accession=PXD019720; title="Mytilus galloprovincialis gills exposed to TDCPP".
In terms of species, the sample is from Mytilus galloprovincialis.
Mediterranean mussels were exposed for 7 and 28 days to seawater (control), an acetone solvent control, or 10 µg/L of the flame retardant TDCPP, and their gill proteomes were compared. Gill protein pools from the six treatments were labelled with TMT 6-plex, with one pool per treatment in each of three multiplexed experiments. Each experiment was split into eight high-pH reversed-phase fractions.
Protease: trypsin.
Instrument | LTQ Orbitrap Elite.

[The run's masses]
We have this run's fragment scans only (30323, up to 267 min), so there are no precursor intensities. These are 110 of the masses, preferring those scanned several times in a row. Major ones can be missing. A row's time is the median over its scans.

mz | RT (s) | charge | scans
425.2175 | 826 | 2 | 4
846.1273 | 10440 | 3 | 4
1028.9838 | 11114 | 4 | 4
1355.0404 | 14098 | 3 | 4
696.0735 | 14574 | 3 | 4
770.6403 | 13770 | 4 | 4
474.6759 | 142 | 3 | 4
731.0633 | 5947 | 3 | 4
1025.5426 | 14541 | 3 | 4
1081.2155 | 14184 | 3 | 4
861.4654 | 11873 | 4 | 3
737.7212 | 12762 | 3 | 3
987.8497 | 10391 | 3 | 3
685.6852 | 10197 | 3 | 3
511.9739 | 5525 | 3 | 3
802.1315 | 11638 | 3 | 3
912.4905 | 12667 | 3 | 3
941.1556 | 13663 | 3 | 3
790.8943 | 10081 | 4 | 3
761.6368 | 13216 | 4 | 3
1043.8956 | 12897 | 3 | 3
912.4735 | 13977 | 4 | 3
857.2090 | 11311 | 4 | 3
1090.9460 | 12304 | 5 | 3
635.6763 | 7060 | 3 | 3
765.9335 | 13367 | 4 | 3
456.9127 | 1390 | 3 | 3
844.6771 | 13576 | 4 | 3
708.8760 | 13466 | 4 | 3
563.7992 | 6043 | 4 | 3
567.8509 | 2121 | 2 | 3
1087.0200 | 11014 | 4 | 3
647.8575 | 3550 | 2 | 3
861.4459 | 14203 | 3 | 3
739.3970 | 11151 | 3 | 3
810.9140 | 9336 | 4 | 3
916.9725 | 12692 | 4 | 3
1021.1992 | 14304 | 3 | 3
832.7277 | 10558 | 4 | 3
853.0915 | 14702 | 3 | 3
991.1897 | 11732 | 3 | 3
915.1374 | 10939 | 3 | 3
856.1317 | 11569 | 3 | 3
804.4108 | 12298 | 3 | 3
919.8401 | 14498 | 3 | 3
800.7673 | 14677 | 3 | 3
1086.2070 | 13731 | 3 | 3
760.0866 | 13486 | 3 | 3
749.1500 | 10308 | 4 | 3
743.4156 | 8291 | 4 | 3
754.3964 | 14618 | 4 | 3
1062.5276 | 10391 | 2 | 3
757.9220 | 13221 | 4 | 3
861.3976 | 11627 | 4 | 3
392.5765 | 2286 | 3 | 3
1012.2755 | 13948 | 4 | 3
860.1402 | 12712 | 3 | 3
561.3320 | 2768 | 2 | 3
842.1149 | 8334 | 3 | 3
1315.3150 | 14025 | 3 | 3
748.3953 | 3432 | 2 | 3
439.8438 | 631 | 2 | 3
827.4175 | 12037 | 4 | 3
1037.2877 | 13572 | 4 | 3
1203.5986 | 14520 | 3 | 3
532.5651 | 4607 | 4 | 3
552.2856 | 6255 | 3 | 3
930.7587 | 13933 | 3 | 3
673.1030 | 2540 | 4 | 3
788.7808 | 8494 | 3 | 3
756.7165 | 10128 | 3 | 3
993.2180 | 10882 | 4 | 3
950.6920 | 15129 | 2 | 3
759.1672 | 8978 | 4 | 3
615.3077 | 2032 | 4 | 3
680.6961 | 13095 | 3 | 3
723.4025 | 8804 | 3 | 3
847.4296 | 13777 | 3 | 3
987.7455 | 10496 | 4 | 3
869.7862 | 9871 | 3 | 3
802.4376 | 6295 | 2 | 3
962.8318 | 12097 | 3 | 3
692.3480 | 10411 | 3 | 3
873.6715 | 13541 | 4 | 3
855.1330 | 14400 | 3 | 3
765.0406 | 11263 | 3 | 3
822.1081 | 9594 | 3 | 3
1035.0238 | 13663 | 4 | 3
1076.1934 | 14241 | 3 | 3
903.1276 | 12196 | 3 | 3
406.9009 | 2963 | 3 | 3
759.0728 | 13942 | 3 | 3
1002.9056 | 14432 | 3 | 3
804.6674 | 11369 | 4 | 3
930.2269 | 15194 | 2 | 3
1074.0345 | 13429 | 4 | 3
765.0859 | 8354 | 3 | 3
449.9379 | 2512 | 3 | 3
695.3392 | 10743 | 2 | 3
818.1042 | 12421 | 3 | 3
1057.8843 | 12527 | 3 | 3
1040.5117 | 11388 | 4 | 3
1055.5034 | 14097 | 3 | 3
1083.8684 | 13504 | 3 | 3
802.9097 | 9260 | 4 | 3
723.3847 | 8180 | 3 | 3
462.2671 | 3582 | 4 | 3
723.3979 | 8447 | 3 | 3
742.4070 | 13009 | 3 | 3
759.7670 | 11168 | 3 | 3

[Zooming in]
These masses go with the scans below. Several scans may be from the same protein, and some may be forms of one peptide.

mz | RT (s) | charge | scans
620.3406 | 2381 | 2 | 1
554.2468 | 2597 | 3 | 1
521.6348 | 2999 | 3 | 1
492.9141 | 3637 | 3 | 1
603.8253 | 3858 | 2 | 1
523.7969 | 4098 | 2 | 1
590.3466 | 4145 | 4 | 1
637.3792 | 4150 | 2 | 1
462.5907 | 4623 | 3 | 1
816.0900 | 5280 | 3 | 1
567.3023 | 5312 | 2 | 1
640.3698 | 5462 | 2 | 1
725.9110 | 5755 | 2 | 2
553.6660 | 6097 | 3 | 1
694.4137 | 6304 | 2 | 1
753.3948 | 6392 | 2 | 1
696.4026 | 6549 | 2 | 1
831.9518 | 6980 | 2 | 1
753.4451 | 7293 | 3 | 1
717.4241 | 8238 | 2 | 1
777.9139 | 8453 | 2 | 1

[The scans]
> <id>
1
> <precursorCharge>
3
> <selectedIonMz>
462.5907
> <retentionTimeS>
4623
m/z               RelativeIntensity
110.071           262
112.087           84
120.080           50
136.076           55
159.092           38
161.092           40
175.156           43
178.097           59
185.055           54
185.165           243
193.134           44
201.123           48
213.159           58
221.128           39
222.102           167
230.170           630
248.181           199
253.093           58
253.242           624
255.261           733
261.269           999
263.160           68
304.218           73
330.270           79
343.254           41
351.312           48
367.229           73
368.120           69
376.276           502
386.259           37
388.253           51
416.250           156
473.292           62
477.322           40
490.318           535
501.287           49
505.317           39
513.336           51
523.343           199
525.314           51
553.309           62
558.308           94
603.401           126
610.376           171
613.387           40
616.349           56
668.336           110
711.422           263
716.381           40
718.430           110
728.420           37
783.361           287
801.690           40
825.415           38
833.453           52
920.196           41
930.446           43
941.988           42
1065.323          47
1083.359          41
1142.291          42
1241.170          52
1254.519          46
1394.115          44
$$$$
Best hit: (+229.16)-WHDDINK(+229.16) (confidence 0.99)
Protein: Uncharacterized protein (MGAL_10B038137, A0A8B6EX58)
Peak identities: 110.071 (immonium H), 159.092 (immonium W), 230.170 (intact tag), 368.120 (int(HDD)), 376.276 (y1), 388.253 (a1), 416.250 (b1), 473.292 (y2-NH3), 490.318 (y2), 525.314 (a2), 553.309 (b2), 603.401 (y3), 668.336 (b3), 718.430 (y4), 783.361 (b4), 833.453 (y5)

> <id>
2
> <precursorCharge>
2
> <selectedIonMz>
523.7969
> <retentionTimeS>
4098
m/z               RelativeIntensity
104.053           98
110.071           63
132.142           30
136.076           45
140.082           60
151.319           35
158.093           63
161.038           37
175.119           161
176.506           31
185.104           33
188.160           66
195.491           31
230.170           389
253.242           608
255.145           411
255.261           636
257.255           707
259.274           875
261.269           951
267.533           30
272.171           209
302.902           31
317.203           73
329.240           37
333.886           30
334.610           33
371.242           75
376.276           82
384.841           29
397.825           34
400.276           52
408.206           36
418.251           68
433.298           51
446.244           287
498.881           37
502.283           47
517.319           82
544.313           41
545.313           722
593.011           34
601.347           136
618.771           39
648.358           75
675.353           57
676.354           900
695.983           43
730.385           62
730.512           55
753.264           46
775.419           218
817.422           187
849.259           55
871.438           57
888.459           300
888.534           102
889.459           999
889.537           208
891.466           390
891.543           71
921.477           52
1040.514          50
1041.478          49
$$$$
Best hit: (+229.16)-SEVMVPR (confidence 0.99)
Protein: Insulin-like growth factor 2 mRNA-binding protein 1 (MGAL_10B074132, A0A8B6DGX5)
Peak identities: 104.053 (immonium M), 158.093 (y1-NH3), 175.119 (y1), 230.170 (intact tag), 255.145 (y2-NH3), 272.171 (y2), 317.203 (b1), 371.242 (y3), 418.251 (a2), 446.244 (b2), 502.283 (y4), 517.319 (a3), 545.313 (b3), 601.347 (y5), 648.358 (a4), 676.354 (b4), 730.385 (y6), 775.419 (b5)

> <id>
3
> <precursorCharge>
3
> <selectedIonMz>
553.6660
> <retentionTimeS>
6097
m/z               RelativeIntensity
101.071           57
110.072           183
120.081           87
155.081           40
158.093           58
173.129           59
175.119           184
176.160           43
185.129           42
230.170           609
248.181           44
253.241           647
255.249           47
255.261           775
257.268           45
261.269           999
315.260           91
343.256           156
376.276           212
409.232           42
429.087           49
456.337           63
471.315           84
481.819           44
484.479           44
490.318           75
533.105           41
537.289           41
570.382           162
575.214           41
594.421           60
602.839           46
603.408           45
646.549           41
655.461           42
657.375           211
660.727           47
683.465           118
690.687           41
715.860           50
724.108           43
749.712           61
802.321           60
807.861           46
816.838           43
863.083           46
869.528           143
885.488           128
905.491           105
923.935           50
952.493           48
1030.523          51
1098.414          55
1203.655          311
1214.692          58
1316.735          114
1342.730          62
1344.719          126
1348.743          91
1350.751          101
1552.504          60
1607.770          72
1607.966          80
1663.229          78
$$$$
Best hit: (+229.16)-LIGGLADEK(+229.16)ER (confidence 0.99)
Protein: Dynein heavy chain, axonemal (MGAL_10B021049, A0A8B6GFB5)
Peak identities: 158.093 (y1-NH3), 175.119 (y1), 230.170 (intact tag), 315.260 (a1), 343.256 (b1), 456.337 (b2), 570.382 (b4), 683.465 (b5), 869.528 (b7), 905.491 (y5), 1203.655 (y9), 1316.735 (y10)

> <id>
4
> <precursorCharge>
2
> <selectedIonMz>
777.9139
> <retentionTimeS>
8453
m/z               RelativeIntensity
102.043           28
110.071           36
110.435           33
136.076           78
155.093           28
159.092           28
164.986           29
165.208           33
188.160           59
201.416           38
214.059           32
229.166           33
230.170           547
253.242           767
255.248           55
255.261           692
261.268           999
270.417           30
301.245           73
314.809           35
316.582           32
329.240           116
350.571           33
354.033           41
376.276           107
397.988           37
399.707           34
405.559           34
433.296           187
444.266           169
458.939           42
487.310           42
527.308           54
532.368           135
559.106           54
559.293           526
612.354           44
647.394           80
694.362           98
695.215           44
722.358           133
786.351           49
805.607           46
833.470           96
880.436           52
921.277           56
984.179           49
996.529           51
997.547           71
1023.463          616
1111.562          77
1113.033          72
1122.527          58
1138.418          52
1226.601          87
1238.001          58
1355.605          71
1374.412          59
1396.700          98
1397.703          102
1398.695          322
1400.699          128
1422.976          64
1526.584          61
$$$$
Best hit: (+229.16)-VDDYWDVGK(+229.16) (confidence 0.99)
Protein: Dynein heavy chain, axonemal (MGAL_10B021049, A0A8B6GFB5)
Peak identities: 136.076 (immonium Y), 159.092 (immonium W), 230.170 (intact tag), 301.245 (a1), 329.240 (b1), 376.276 (y1), 433.296 (y2), 444.266 (b2), 532.368 (y3), 559.293 (b3), 647.394 (y4), 694.362 (a4), 722.358 (b4), 833.470 (y5), 996.529 (y6), 1023.463 (b6), 1111.562 (y7), 1122.527 (b7), 1226.601 (y8)

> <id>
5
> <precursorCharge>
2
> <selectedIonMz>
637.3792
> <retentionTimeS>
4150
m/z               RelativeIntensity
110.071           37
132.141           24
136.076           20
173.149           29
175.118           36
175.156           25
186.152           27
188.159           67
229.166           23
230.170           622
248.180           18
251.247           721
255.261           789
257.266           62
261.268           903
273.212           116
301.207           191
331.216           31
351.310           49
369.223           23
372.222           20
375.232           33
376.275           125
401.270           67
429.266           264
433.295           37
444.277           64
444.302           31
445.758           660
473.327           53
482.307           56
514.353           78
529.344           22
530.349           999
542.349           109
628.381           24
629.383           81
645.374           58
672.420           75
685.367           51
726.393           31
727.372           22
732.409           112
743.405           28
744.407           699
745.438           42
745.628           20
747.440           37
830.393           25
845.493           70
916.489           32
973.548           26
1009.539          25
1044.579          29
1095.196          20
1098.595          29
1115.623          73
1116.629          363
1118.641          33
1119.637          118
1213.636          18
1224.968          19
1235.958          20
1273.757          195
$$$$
Best hit: (+229.16)-AQLSDPGK(+229.16) (confidence 0.99)
Protein: Dynein heavy chain, axonemal (MGAL_10B021049, A0A8B6GFB5)
Peak identities: 230.170 (intact tag), 273.212 (a1), 301.207 (b1), 376.275 (y1), 401.270 (a2), 429.266 (b2), 433.295 (y2), 514.353 (a3), 530.349 (y3), 542.349 (b3), 629.383 (b4), 645.374 (y4), 726.393 (b5-H2O), 732.409 (y5), 744.407 (b5), 845.493 (y6), 973.548 (y7), 1273.757 (precursor)

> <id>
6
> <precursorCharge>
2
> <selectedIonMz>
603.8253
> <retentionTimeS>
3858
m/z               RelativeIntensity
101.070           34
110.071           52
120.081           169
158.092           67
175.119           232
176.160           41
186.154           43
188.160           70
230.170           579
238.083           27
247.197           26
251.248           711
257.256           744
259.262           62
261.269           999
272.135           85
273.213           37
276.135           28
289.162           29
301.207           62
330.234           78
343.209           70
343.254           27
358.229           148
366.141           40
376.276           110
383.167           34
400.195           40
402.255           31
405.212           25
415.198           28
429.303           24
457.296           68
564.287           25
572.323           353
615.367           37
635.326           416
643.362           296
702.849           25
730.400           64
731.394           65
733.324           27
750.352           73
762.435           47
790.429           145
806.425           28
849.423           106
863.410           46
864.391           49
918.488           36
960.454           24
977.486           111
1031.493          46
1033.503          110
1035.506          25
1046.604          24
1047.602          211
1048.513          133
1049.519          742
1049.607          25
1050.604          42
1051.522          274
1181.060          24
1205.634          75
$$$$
Best hit: (+229.16)-QVDAFQNR (confidence 0.99)
Protein: Uncharacterized protein (MGAL_10B028609, A0A8B6DTP8)
Peak identities: 101.070 (immonium Q), 120.081 (immonium F), 158.092 (y1-NH3), 175.119 (y1), 230.170 (intact tag), 272.135 (y2-NH3), 289.162 (y2), 330.234 (a1), 358.229 (b1), 400.195 (y3-NH3), 429.303 (a2), 457.296 (b2), 564.287 (y4), 572.323 (b3), 615.367 (a4), 635.326 (y5), 643.362 (b4), 733.324 (y6-NH3), 750.352 (y6), 762.435 (a5), 790.429 (b5), 849.423 (y7), 918.488 (b6)

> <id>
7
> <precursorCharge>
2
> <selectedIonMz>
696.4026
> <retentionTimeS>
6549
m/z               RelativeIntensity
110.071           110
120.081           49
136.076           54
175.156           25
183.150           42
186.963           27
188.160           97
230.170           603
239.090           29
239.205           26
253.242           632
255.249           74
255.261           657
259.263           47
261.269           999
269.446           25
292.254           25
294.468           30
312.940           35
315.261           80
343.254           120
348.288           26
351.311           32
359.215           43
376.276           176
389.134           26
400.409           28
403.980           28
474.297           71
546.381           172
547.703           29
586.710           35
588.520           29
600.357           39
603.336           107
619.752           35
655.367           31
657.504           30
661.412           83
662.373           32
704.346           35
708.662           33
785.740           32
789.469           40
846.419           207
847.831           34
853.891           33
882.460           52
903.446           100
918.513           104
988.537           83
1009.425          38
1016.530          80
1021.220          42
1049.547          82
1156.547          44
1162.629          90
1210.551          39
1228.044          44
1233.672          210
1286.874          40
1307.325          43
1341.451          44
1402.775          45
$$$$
Best hit: (+229.16)-LMEQDGLK(+229.16) (confidence 0.99)
Protein: Transglutaminase-like domain-containing protein (MGAL_10B060669, A0A8B6EUR9)
Peak identities: 230.170 (intact tag), 315.261 (a1), 343.254 (b1), 376.276 (y1), 474.297 (b2), 546.381 (y3), 603.336 (b3), 661.412 (y4), 789.469 (y5), 846.419 (b5), 903.446 (b6), 918.513 (y6), 988.537 (a7), 1016.530 (b7), 1049.547 (y7)

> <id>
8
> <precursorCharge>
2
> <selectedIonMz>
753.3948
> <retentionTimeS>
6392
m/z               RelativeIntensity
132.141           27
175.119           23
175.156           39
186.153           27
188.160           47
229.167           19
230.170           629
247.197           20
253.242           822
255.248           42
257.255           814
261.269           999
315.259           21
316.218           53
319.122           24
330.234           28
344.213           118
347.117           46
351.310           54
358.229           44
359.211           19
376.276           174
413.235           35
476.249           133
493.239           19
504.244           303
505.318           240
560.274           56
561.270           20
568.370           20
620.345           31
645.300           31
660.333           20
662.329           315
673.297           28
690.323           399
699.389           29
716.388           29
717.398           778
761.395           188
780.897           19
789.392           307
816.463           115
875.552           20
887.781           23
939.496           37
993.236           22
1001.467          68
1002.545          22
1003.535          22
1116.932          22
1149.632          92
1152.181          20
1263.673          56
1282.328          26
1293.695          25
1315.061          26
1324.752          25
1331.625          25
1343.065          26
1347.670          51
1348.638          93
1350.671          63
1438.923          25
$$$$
Best hit: (+229.16)-NC(+57.02)WVPDEK(+229.16) (confidence 0.99)
Protein: Myosin heavy chain 6/7 (MGAL_10B051510, A0A8B6GIC2)
Peak identities: 230.170 (intact tag), 316.218 (a1), 344.213 (b1), 376.276 (y1), 476.249 (a2), 504.244 (b2), 505.318 (y2), 620.345 (y3), 662.329 (a3), 673.297 (b3-NH3), 690.323 (b3), 699.389 (y4-H2O), 717.398 (y4), 761.395 (a4), 789.392 (b4), 816.463 (y5), 1001.467 (b6), 1002.545 (y6)

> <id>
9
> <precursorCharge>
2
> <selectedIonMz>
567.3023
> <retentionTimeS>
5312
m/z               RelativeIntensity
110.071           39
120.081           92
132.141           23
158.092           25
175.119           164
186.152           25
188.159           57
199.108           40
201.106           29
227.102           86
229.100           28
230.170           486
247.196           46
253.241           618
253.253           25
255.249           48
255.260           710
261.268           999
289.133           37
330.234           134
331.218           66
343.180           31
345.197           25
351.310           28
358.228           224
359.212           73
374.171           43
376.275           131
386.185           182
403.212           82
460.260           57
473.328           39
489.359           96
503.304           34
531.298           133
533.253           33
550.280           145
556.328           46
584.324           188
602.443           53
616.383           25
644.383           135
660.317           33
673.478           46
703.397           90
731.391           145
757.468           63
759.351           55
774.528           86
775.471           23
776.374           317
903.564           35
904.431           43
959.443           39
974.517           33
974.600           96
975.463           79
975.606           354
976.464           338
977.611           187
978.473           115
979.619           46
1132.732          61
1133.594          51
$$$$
Best hit: (+229.16)-QPEFPMR (confidence 0.95)
Protein: Insulin-like growth factor 2 mRNA-binding protein 1 (MGAL_10B074132, A0A8B6DGX5)
Peak identities: 120.081 (immonium F), 158.092 (y1-NH3), 175.119 (y1), 230.170 (intact tag), 289.133 (y2-NH3), 330.234 (a1), 358.228 (b1), 374.171 (int(PEF)), 386.185 (y3-NH3), 403.212 (y3), 533.253 (y4-NH3), 550.280 (y4), 556.328 (a3), 584.324 (b3), 703.397 (a4), 731.391 (b4), 759.351 (y6-NH3), 776.374 (y6), 1133.594 (precursor)

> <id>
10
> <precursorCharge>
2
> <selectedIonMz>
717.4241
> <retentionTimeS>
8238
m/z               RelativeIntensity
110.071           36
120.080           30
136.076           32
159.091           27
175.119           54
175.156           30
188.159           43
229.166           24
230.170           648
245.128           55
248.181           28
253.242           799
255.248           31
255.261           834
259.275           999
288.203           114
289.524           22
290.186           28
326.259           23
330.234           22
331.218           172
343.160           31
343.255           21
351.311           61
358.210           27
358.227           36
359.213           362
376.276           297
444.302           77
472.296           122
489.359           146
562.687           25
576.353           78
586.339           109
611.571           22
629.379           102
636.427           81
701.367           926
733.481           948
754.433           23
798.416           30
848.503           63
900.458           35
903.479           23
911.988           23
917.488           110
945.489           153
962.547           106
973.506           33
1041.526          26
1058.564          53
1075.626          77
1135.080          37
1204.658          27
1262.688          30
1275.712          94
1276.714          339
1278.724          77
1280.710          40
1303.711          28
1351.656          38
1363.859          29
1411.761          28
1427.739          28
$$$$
Best hit: (+229.16)-EINDPFLK(+229.16) (confidence 0.99)
Protein: Cilia- and flagella-associated protein 299 (MGAL_10B025082, A0A8B6FJS1)
Peak identities: 120.080 (immonium F), 230.170 (intact tag), 245.128 (int(PF)), 331.218 (a1), 343.160 (int(IND)), 358.210 (int(PFL)), 359.213 (b1), 376.276 (y1), 444.302 (a2), 472.296 (b2), 489.359 (y2), 586.339 (b3), 636.427 (y3), 701.367 (b4), 733.481 (y4), 798.416 (b5), 848.503 (y5), 917.488 (a6), 945.489 (b6), 962.547 (y6), 1058.564 (b7), 1075.626 (y7)

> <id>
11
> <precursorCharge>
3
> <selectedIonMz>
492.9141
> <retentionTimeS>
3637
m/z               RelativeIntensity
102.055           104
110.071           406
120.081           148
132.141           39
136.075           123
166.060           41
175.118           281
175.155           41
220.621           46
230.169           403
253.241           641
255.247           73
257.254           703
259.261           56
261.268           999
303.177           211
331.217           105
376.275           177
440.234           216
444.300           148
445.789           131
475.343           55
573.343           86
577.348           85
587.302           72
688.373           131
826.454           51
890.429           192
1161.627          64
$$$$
Best hit: (+229.16)-TIEDSDFHGAR (confidence 0.99)
Protein: Protein BCCIP homolog (MGAL_10B076697, A0A8B6EEX1)
Peak identities: 102.055 (immonium E), 110.071 (immonium H), 120.081 (immonium F), 175.118 (y1), 220.621 (y4++), 230.169 (intact tag), 303.177 (y3), 331.217 (b1), 440.234 (y4), 444.300 (b2), 573.343 (b3), 587.302 (y5), 688.373 (b4), 890.429 (b6)

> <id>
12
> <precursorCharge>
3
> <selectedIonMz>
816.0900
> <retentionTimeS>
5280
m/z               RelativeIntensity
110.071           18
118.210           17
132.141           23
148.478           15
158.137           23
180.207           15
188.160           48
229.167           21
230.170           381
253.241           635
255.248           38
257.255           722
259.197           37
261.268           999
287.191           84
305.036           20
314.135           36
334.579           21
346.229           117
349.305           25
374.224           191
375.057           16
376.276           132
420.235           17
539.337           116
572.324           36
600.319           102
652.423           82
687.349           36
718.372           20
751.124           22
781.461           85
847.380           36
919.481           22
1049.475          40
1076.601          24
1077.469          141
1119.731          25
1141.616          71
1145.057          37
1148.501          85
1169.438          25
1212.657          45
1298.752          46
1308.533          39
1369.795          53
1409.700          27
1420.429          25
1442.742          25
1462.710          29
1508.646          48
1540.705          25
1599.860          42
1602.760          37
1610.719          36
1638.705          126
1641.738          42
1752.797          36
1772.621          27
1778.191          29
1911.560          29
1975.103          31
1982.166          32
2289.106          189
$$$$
Best hit: (+229.16)-GSPESC(+57.02)TEAC(+57.02)K(+229.16)EIYK(+229.16) (confidence 0.99)
Protein: Insulin-like growth factor 2 mRNA-binding protein 1 (MGAL_10B074132, A0A8B6DGX5)
Peak identities: 230.170 (intact tag), 259.197 (a1), 287.191 (b1), 314.135 (int(SPE)), 346.229 (a2), 374.224 (b2), 376.276 (y1), 539.337 (y2), 572.324 (a4), 600.319 (b4), 652.423 (y3), 687.349 (b5), 718.372 (int(EAC(+57.02)K(+229.16))), 781.461 (y4), 847.380 (b6), 1049.475 (a8), 1077.469 (b8), 1148.501 (b9), 1298.752 (y6), 1308.533 (b10), 1369.795 (y7), 1599.860 (y9)

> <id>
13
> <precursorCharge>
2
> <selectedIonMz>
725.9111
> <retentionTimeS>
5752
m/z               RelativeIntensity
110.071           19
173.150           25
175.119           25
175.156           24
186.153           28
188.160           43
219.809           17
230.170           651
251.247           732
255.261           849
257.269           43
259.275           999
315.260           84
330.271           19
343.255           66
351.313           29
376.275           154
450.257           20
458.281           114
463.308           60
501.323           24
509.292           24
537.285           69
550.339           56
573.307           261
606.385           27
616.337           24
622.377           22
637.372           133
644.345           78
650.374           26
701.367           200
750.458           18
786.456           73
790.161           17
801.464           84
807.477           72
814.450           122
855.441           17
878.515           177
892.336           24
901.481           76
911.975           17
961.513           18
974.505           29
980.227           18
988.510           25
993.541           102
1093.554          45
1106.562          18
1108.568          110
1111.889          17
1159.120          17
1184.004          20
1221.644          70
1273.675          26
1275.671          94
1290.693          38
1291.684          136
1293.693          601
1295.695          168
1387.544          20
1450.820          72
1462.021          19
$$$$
Best hit: (+229.16)-LDDAGISSSK(+229.16) (confidence 0.99)
Protein: Dynein heavy chain, axonemal (MGAL_10B021049, A0A8B6GFB5)
Peak identities: 230.170 (intact tag), 315.260 (a1), 343.255 (b1), 376.275 (y1), 458.281 (b2), 463.308 (y2), 550.339 (y3), 573.307 (b3), 637.372 (y4), 644.345 (b4), 701.367 (b5), 750.458 (y5), 786.456 (a6), 807.477 (y6), 814.450 (b6), 878.515 (y7), 901.481 (b7), 988.510 (b8), 993.541 (y8), 1108.568 (y9), 1450.820 (precursor)

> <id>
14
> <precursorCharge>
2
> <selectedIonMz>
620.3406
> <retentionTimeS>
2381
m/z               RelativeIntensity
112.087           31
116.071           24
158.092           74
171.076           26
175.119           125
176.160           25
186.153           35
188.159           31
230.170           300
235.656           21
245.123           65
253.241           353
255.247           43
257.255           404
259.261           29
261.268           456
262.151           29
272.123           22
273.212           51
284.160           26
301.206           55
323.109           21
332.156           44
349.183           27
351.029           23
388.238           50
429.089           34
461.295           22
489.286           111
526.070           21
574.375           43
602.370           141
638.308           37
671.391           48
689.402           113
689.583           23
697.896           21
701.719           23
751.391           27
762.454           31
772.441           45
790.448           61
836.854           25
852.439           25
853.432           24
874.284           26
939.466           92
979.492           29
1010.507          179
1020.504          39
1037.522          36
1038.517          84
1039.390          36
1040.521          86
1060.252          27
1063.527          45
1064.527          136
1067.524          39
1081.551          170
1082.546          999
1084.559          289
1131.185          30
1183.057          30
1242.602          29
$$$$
Best hit: (+229.16)-ASTLSTTSSR (confidence 0.99)
Protein: Engulfment and cell motility protein 1 (MGAL_10B041568, A0A8B6HUT0)
Peak identities: 112.087 (immonium R-NH3), 158.092 (y1-NH3), 175.119 (y1), 230.170 (intact tag), 245.123 (y2-NH3), 262.151 (y2), 273.212 (a1), 301.206 (b1), 332.156 (y3-NH3), 349.183 (y3), 388.238 (b2), 461.295 (a3), 489.286 (b3), 574.375 (a4), 602.370 (b4), 638.308 (y6), 671.391 (b5-H2O), 689.402 (b5), 751.391 (y7), 762.454 (a6), 772.441 (b6-H2O), 790.448 (b6), 852.439 (y8), 939.466 (y9)

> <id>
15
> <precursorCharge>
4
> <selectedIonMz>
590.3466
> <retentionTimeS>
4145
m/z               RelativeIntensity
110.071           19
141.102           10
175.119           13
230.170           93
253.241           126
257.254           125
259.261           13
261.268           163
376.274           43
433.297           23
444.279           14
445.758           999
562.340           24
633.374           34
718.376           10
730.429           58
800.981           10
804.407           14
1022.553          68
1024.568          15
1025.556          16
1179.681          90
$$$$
Best hit: (+229.16)-K(+229.16)DK(+229.16)EDEPVPAEGK(+229.16) (confidence 0.90)
Protein: Myosin heavy chain 6/7 (MGAL_10B051510, A0A8B6GIC2)
Peak identities: 230.170 (intact tag), 376.274 (y1), 433.297 (y2), 562.340 (y3), 633.374 (y4), 730.429 (y5), 1179.681 (precursor++)

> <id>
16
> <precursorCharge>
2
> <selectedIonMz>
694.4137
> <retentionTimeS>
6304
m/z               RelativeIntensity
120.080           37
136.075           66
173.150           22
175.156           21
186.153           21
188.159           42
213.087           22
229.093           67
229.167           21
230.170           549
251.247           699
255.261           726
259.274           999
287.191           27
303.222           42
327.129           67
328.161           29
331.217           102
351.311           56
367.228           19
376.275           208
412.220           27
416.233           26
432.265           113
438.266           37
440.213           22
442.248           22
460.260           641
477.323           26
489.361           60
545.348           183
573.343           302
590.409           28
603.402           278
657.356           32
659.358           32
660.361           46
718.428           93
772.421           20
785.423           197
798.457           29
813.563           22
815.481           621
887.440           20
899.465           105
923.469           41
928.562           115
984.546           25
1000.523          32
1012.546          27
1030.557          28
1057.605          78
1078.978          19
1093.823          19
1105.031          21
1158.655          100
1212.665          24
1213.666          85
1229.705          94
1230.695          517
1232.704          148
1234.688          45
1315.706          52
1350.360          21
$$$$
Best hit: (+229.16)-TELPDNLK(+229.16) (confidence 0.99)
Protein: Dynein heavy chain, axonemal (MGAL_10B021049, A0A8B6GFB5)
Peak identities: 230.170 (intact tag), 303.222 (a1), 327.129 (int(PDN)), 331.217 (b1), 376.275 (y1), 432.265 (a2), 440.213 (int(LPDN)), 442.248 (b2-H2O), 460.260 (b2), 489.361 (y2), 545.348 (a3), 573.343 (b3), 603.402 (y3), 718.428 (y4), 785.423 (b5), 798.457 (y5-NH3), 815.481 (y5), 899.465 (b6), 928.562 (y6), 1012.546 (b7), 1057.605 (y7)

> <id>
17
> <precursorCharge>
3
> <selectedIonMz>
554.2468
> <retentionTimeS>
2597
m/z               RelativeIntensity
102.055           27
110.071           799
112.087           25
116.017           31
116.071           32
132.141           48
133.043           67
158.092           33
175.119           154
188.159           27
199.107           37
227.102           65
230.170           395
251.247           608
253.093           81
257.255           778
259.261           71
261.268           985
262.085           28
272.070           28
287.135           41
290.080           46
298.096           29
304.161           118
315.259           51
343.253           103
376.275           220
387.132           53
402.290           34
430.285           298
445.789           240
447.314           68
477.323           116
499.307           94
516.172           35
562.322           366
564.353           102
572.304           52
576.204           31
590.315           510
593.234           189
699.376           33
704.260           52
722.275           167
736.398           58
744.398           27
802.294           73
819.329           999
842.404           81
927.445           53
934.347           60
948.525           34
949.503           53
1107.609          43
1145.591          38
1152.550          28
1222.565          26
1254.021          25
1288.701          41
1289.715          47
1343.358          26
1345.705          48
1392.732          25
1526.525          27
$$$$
Best hit: (+229.16)-LSC(+57.02)HDPEC(+57.02)EER (confidence 0.99)
Protein: Hypoxia-inducible factor 1-alpha inhibitor (HIF hydroxylase) (MGAL_10B038107, A0A8B6HCC6)
Peak identities: 102.055 (immonium E), 110.071 (immonium H), 112.087 (immonium R-NH3), 133.043 (immonium C(cam)), 158.092 (y1-NH3), 175.119 (y1), 199.107 (int(PE-CO)), 227.102 (int(PE)), 230.170 (intact tag), 253.093 (int(HD)), 262.085 (int(EC(+57.02)-CO)), 272.070 (int(EC(+57.02)-H2O)), 287.135 (y2-NH3), 290.080 (int(EC(+57.02))), 298.096 (int(C(+57.02)H)), 304.161 (y2), 315.259 (a1), 343.253 (b1), 387.132 (int(PEC(+57.02))), 402.290 (a2), 430.285 (b2), 516.172 (int(PEC(+57.02)E)), 562.322 (a3), 572.304 (b3-H2O), 576.204 (y4-NH3), 590.315 (b3), 593.234 (y4), 704.260 (y5-H2O), 722.275 (y5), 802.294 (y6-NH3), 819.329 (y6), 842.404 (b5), 934.347 (y7)

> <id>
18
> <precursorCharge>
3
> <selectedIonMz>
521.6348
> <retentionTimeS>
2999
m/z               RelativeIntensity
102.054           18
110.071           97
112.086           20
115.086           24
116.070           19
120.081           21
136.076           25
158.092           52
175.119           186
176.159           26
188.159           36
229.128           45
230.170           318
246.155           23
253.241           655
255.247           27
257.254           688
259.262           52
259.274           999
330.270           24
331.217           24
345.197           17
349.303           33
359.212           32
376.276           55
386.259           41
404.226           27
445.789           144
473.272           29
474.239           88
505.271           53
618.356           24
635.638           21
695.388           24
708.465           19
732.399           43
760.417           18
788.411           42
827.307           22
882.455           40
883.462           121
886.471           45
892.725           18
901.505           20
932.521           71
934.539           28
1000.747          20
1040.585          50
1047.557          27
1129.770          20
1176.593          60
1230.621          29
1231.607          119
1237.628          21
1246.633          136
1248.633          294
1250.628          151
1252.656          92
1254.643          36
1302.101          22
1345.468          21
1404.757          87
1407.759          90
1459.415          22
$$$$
Best hit: (+229.16)-EDK(+229.16)NLTGTAR (confidence 0.90)
Protein: Casein kinase I isoform alpha (MGAL_10B043233, A0A8B6HH78)
Peak identities: 102.054 (immonium E), 112.086 (immonium R-NH3), 158.092 (y1-NH3), 175.119 (y1), 229.128 (y2-NH3), 230.170 (intact tag), 246.155 (y2), 331.217 (a1), 359.212 (b1), 404.226 (y4), 473.272 (b4++), 474.239 (b2), 505.271 (y5), 618.356 (y6), 732.399 (y7)

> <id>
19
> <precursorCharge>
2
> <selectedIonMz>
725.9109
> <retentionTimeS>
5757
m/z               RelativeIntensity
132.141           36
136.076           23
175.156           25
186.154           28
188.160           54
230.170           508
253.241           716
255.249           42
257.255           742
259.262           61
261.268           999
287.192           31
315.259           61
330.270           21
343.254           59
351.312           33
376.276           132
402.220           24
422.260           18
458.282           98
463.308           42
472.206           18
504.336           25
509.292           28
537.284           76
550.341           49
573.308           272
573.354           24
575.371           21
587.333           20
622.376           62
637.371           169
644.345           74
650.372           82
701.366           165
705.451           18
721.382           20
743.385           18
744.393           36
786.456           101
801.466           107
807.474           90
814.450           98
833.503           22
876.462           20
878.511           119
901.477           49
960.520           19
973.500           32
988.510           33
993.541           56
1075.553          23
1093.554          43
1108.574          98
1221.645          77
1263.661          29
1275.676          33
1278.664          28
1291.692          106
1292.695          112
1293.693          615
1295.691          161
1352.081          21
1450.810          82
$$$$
The same precursor as scan 13 and at about the same time. Recurring here: scan 13's y1, y2, y3, y4, y6, y7, y8 and y9.
Best hit: (+229.16)-LDDAGISSSK(+229.16) (confidence 0.99)
Protein: Dynein heavy chain, axonemal (MGAL_10B021049, A0A8B6GFB5)
Peak identities: 230.170 (intact tag), 315.259 (a1), 343.254 (b1), 376.276 (y1), 458.282 (b2), 463.308 (y2), 550.341 (y3), 573.308 (b3), 637.371 (y4), 644.345 (b4), 701.366 (b5), 786.456 (a6), 807.474 (y6), 814.450 (b6), 878.511 (y7), 901.477 (b7), 960.520 (a8), 988.510 (b8), 993.541 (y8), 1075.553 (b9), 1108.574 (y9), 1450.810 (precursor)

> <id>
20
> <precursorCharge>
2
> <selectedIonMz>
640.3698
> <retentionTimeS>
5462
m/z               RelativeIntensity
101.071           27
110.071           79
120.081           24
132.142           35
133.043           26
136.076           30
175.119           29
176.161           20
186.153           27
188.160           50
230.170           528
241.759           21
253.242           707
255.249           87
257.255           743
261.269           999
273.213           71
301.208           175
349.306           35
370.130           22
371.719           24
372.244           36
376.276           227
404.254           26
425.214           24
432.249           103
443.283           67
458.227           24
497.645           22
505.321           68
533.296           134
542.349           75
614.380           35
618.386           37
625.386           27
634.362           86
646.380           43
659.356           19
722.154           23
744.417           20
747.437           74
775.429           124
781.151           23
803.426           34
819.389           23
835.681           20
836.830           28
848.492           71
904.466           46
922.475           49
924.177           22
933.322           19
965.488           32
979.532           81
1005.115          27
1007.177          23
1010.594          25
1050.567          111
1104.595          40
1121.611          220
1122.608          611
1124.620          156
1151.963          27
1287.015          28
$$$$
Best hit: (+229.16)-AMTLEEK(+229.16) (confidence 0.99)
Protein: Diaphanous 2 (MGAL_10B076882, A0A8B6H362)
Peak identities: 230.170 (intact tag), 273.213 (a1), 301.208 (b1), 376.276 (y1), 404.254 (a2), 432.249 (b2), 505.321 (y2), 533.296 (b3), 618.386 (a4), 634.362 (y3), 646.380 (b4), 775.429 (b5), 848.492 (y5), 904.466 (b6), 979.532 (y6)

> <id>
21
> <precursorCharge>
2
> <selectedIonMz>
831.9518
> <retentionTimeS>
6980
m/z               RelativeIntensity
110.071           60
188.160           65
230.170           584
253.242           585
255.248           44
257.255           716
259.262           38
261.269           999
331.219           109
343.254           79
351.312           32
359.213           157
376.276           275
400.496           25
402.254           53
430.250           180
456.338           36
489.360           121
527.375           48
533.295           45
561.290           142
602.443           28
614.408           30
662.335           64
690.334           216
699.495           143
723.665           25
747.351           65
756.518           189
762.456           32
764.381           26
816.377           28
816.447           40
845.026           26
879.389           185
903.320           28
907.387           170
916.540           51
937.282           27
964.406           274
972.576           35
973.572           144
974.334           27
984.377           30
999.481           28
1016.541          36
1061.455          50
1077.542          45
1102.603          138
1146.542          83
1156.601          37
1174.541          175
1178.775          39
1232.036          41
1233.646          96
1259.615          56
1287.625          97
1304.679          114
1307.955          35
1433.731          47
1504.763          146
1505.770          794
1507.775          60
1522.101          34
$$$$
Best hit: (+229.16)-EAMEGC(+57.02)GPLLK(+229.16) (confidence 0.99)
Protein: Glycine hydroxymethyltransferase (MGAL_10B065489, A0A8B6D9L9)
Peak identities: 230.170 (intact tag), 331.219 (a1), 359.213 (b1), 376.276 (y1), 402.254 (a2), 430.250 (b2), 489.360 (y2), 533.295 (a3), 561.290 (b3), 602.443 (y3), 662.335 (a4), 690.334 (b4), 699.495 (y4), 747.351 (b5), 756.518 (y5), 879.389 (a6), 907.387 (b6), 916.540 (y6), 964.406 (b7), 973.572 (y7), 1061.455 (b8), 1102.603 (y8), 1146.542 (a9), 1174.541 (b9), 1233.646 (y9), 1287.625 (b10), 1304.679 (y10)

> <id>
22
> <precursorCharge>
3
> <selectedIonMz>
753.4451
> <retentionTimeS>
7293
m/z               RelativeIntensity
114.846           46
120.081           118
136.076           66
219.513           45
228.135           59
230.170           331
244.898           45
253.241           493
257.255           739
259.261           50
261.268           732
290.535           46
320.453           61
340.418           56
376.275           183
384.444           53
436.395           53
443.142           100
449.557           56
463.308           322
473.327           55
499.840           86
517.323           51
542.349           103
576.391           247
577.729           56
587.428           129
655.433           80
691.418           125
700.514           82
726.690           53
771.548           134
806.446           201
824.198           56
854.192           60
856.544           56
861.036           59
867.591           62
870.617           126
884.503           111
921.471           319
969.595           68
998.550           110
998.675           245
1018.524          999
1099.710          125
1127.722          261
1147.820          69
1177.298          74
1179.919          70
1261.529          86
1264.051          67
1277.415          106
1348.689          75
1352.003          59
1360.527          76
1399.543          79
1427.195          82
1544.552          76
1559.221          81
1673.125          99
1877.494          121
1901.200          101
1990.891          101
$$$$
Best hit: (+229.16)-K(+229.16)IAVQEIPDDDLSK(+229.16) (confidence 0.99)
Protein: Lysine-specific demethylase 8 (MGAL_10B018325, A0A8B6EKY0)
Peak identities: 230.170 (intact tag), 376.275 (y1), 443.142 (int(PDDD)), 463.308 (y2), 499.840 (b5++), 576.391 (y3), 587.428 (b1), 691.418 (y4), 700.514 (b2), 771.548 (b3), 806.446 (y5), 870.617 (b4), 921.471 (y6), 998.675 (b5), 1018.524 (y7), 1127.722 (b6)

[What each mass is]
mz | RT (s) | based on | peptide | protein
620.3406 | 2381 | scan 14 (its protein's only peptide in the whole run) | (+229.16)-ASTLSTTSSR | Engulfment and cell motility protein 1 (A0A8B6HUT0) (rests on one peptide)
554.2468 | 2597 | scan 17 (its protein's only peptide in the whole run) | (+229.16)-LSC(+57.02)HDPEC(+57.02)EER | Hypoxia-inducible factor 1-alpha inhibitor (HIF hydroxylase) (A0A8B6HCC6) (rests on one peptide)
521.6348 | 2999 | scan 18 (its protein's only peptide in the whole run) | (+229.16)-EDK(+229.16)NLTGTAR | Casein kinase I isoform alpha (A0A8B6HH78) (rests on one peptide)
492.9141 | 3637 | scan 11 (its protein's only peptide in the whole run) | (+229.16)-TIEDSDFHGAR | Protein BCCIP homolog (A0A8B6EEX1) (rests on one peptide)
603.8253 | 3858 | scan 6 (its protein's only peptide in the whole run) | (+229.16)-QVDAFQNR | Uncharacterized protein (A0A8B6DTP8) (rests on one peptide)
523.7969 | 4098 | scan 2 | (+229.16)-SEVMVPR | Insulin-like growth factor 2 mRNA-binding protein 1 (A0A8B6DGX5)
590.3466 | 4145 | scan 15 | (+229.16)-K(+229.16)DK(+229.16)EDEPVPAEGK(+229.16) | Myosin heavy chain 6/7 (A0A8B6GIC2)
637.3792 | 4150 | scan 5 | (+229.16)-AQLSDPGK(+229.16) | Dynein heavy chain, axonemal (A0A8B6GFB5)
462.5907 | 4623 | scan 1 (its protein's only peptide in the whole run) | (+229.16)-WHDDINK(+229.16) | Uncharacterized protein (A0A8B6EX58) (rests on one peptide)
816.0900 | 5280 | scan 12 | (+229.16)-GSPESC(+57.02)TEAC(+57.02)K(+229.16)EIYK(+229.16) | Insulin-like growth factor 2 mRNA-binding protein 1 (A0A8B6DGX5)
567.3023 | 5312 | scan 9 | (+229.16)-QPEFPMR | Insulin-like growth factor 2 mRNA-binding protein 1 (A0A8B6DGX5)
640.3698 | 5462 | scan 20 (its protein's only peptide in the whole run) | (+229.16)-AMTLEEK(+229.16) | Diaphanous 2 (A0A8B6H362) (rests on one peptide)
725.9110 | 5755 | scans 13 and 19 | (+229.16)-LDDAGISSSK(+229.16) | Dynein heavy chain, axonemal (A0A8B6GFB5)
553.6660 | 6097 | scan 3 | (+229.16)-LIGGLADEK(+229.16)ER | Dynein heavy chain, axonemal (A0A8B6GFB5)
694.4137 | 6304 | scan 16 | (+229.16)-TELPDNLK(+229.16) | Dynein heavy chain, axonemal (A0A8B6GFB5)
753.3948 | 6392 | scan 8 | (+229.16)-NC(+57.02)WVPDEK(+229.16) | Myosin heavy chain 6/7 (A0A8B6GIC2)
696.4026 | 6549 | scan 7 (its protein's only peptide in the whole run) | (+229.16)-LMEQDGLK(+229.16) | Transglutaminase-like domain-containing protein (A0A8B6EUR9) (rests on one peptide)
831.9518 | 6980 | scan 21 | (+229.16)-EAMEGC(+57.02)GPLLK(+229.16) | Glycine hydroxymethyltransferase (A0A8B6D9L9)
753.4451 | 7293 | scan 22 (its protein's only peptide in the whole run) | (+229.16)-K(+229.16)IAVQEIPDDDLSK(+229.16) | Lysine-specific demethylase 8 (A0A8B6EKY0) (rests on one peptide)
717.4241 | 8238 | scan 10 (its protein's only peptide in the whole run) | (+229.16)-EINDPFLK(+229.16) | Cilia- and flagella-associated protein 299 (A0A8B6FJS1) (rests on one peptide)
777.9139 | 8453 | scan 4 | (+229.16)-VDDYWDVGK(+229.16) | Dynein heavy chain, axonemal (A0A8B6GFB5)

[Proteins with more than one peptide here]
- Scans 2, 9 and 12: 3 peptides of Insulin-like growth factor 2 mRNA-binding protein 1 (MGAL_10B074132, A0A8B6DGX5). These scans cover residues 195-201, 249-263 and 518-524 of its 622 residues.
- Scans 3, 4, 5, 13, 16 and 19: 5 peptides of Dynein heavy chain, axonemal (MGAL_10B021049, A0A8B6GFB5). These scans cover residues 1635-1642, 2118-2127, 2927-2943 and 3074-3084 of its 3088 residues.
- Scans 8 and 15: 2 peptides of Myosin heavy chain 6/7 (MGAL_10B051510, A0A8B6GIC2). These scans cover residues 34-41 and 204-216 of its 1743 residues.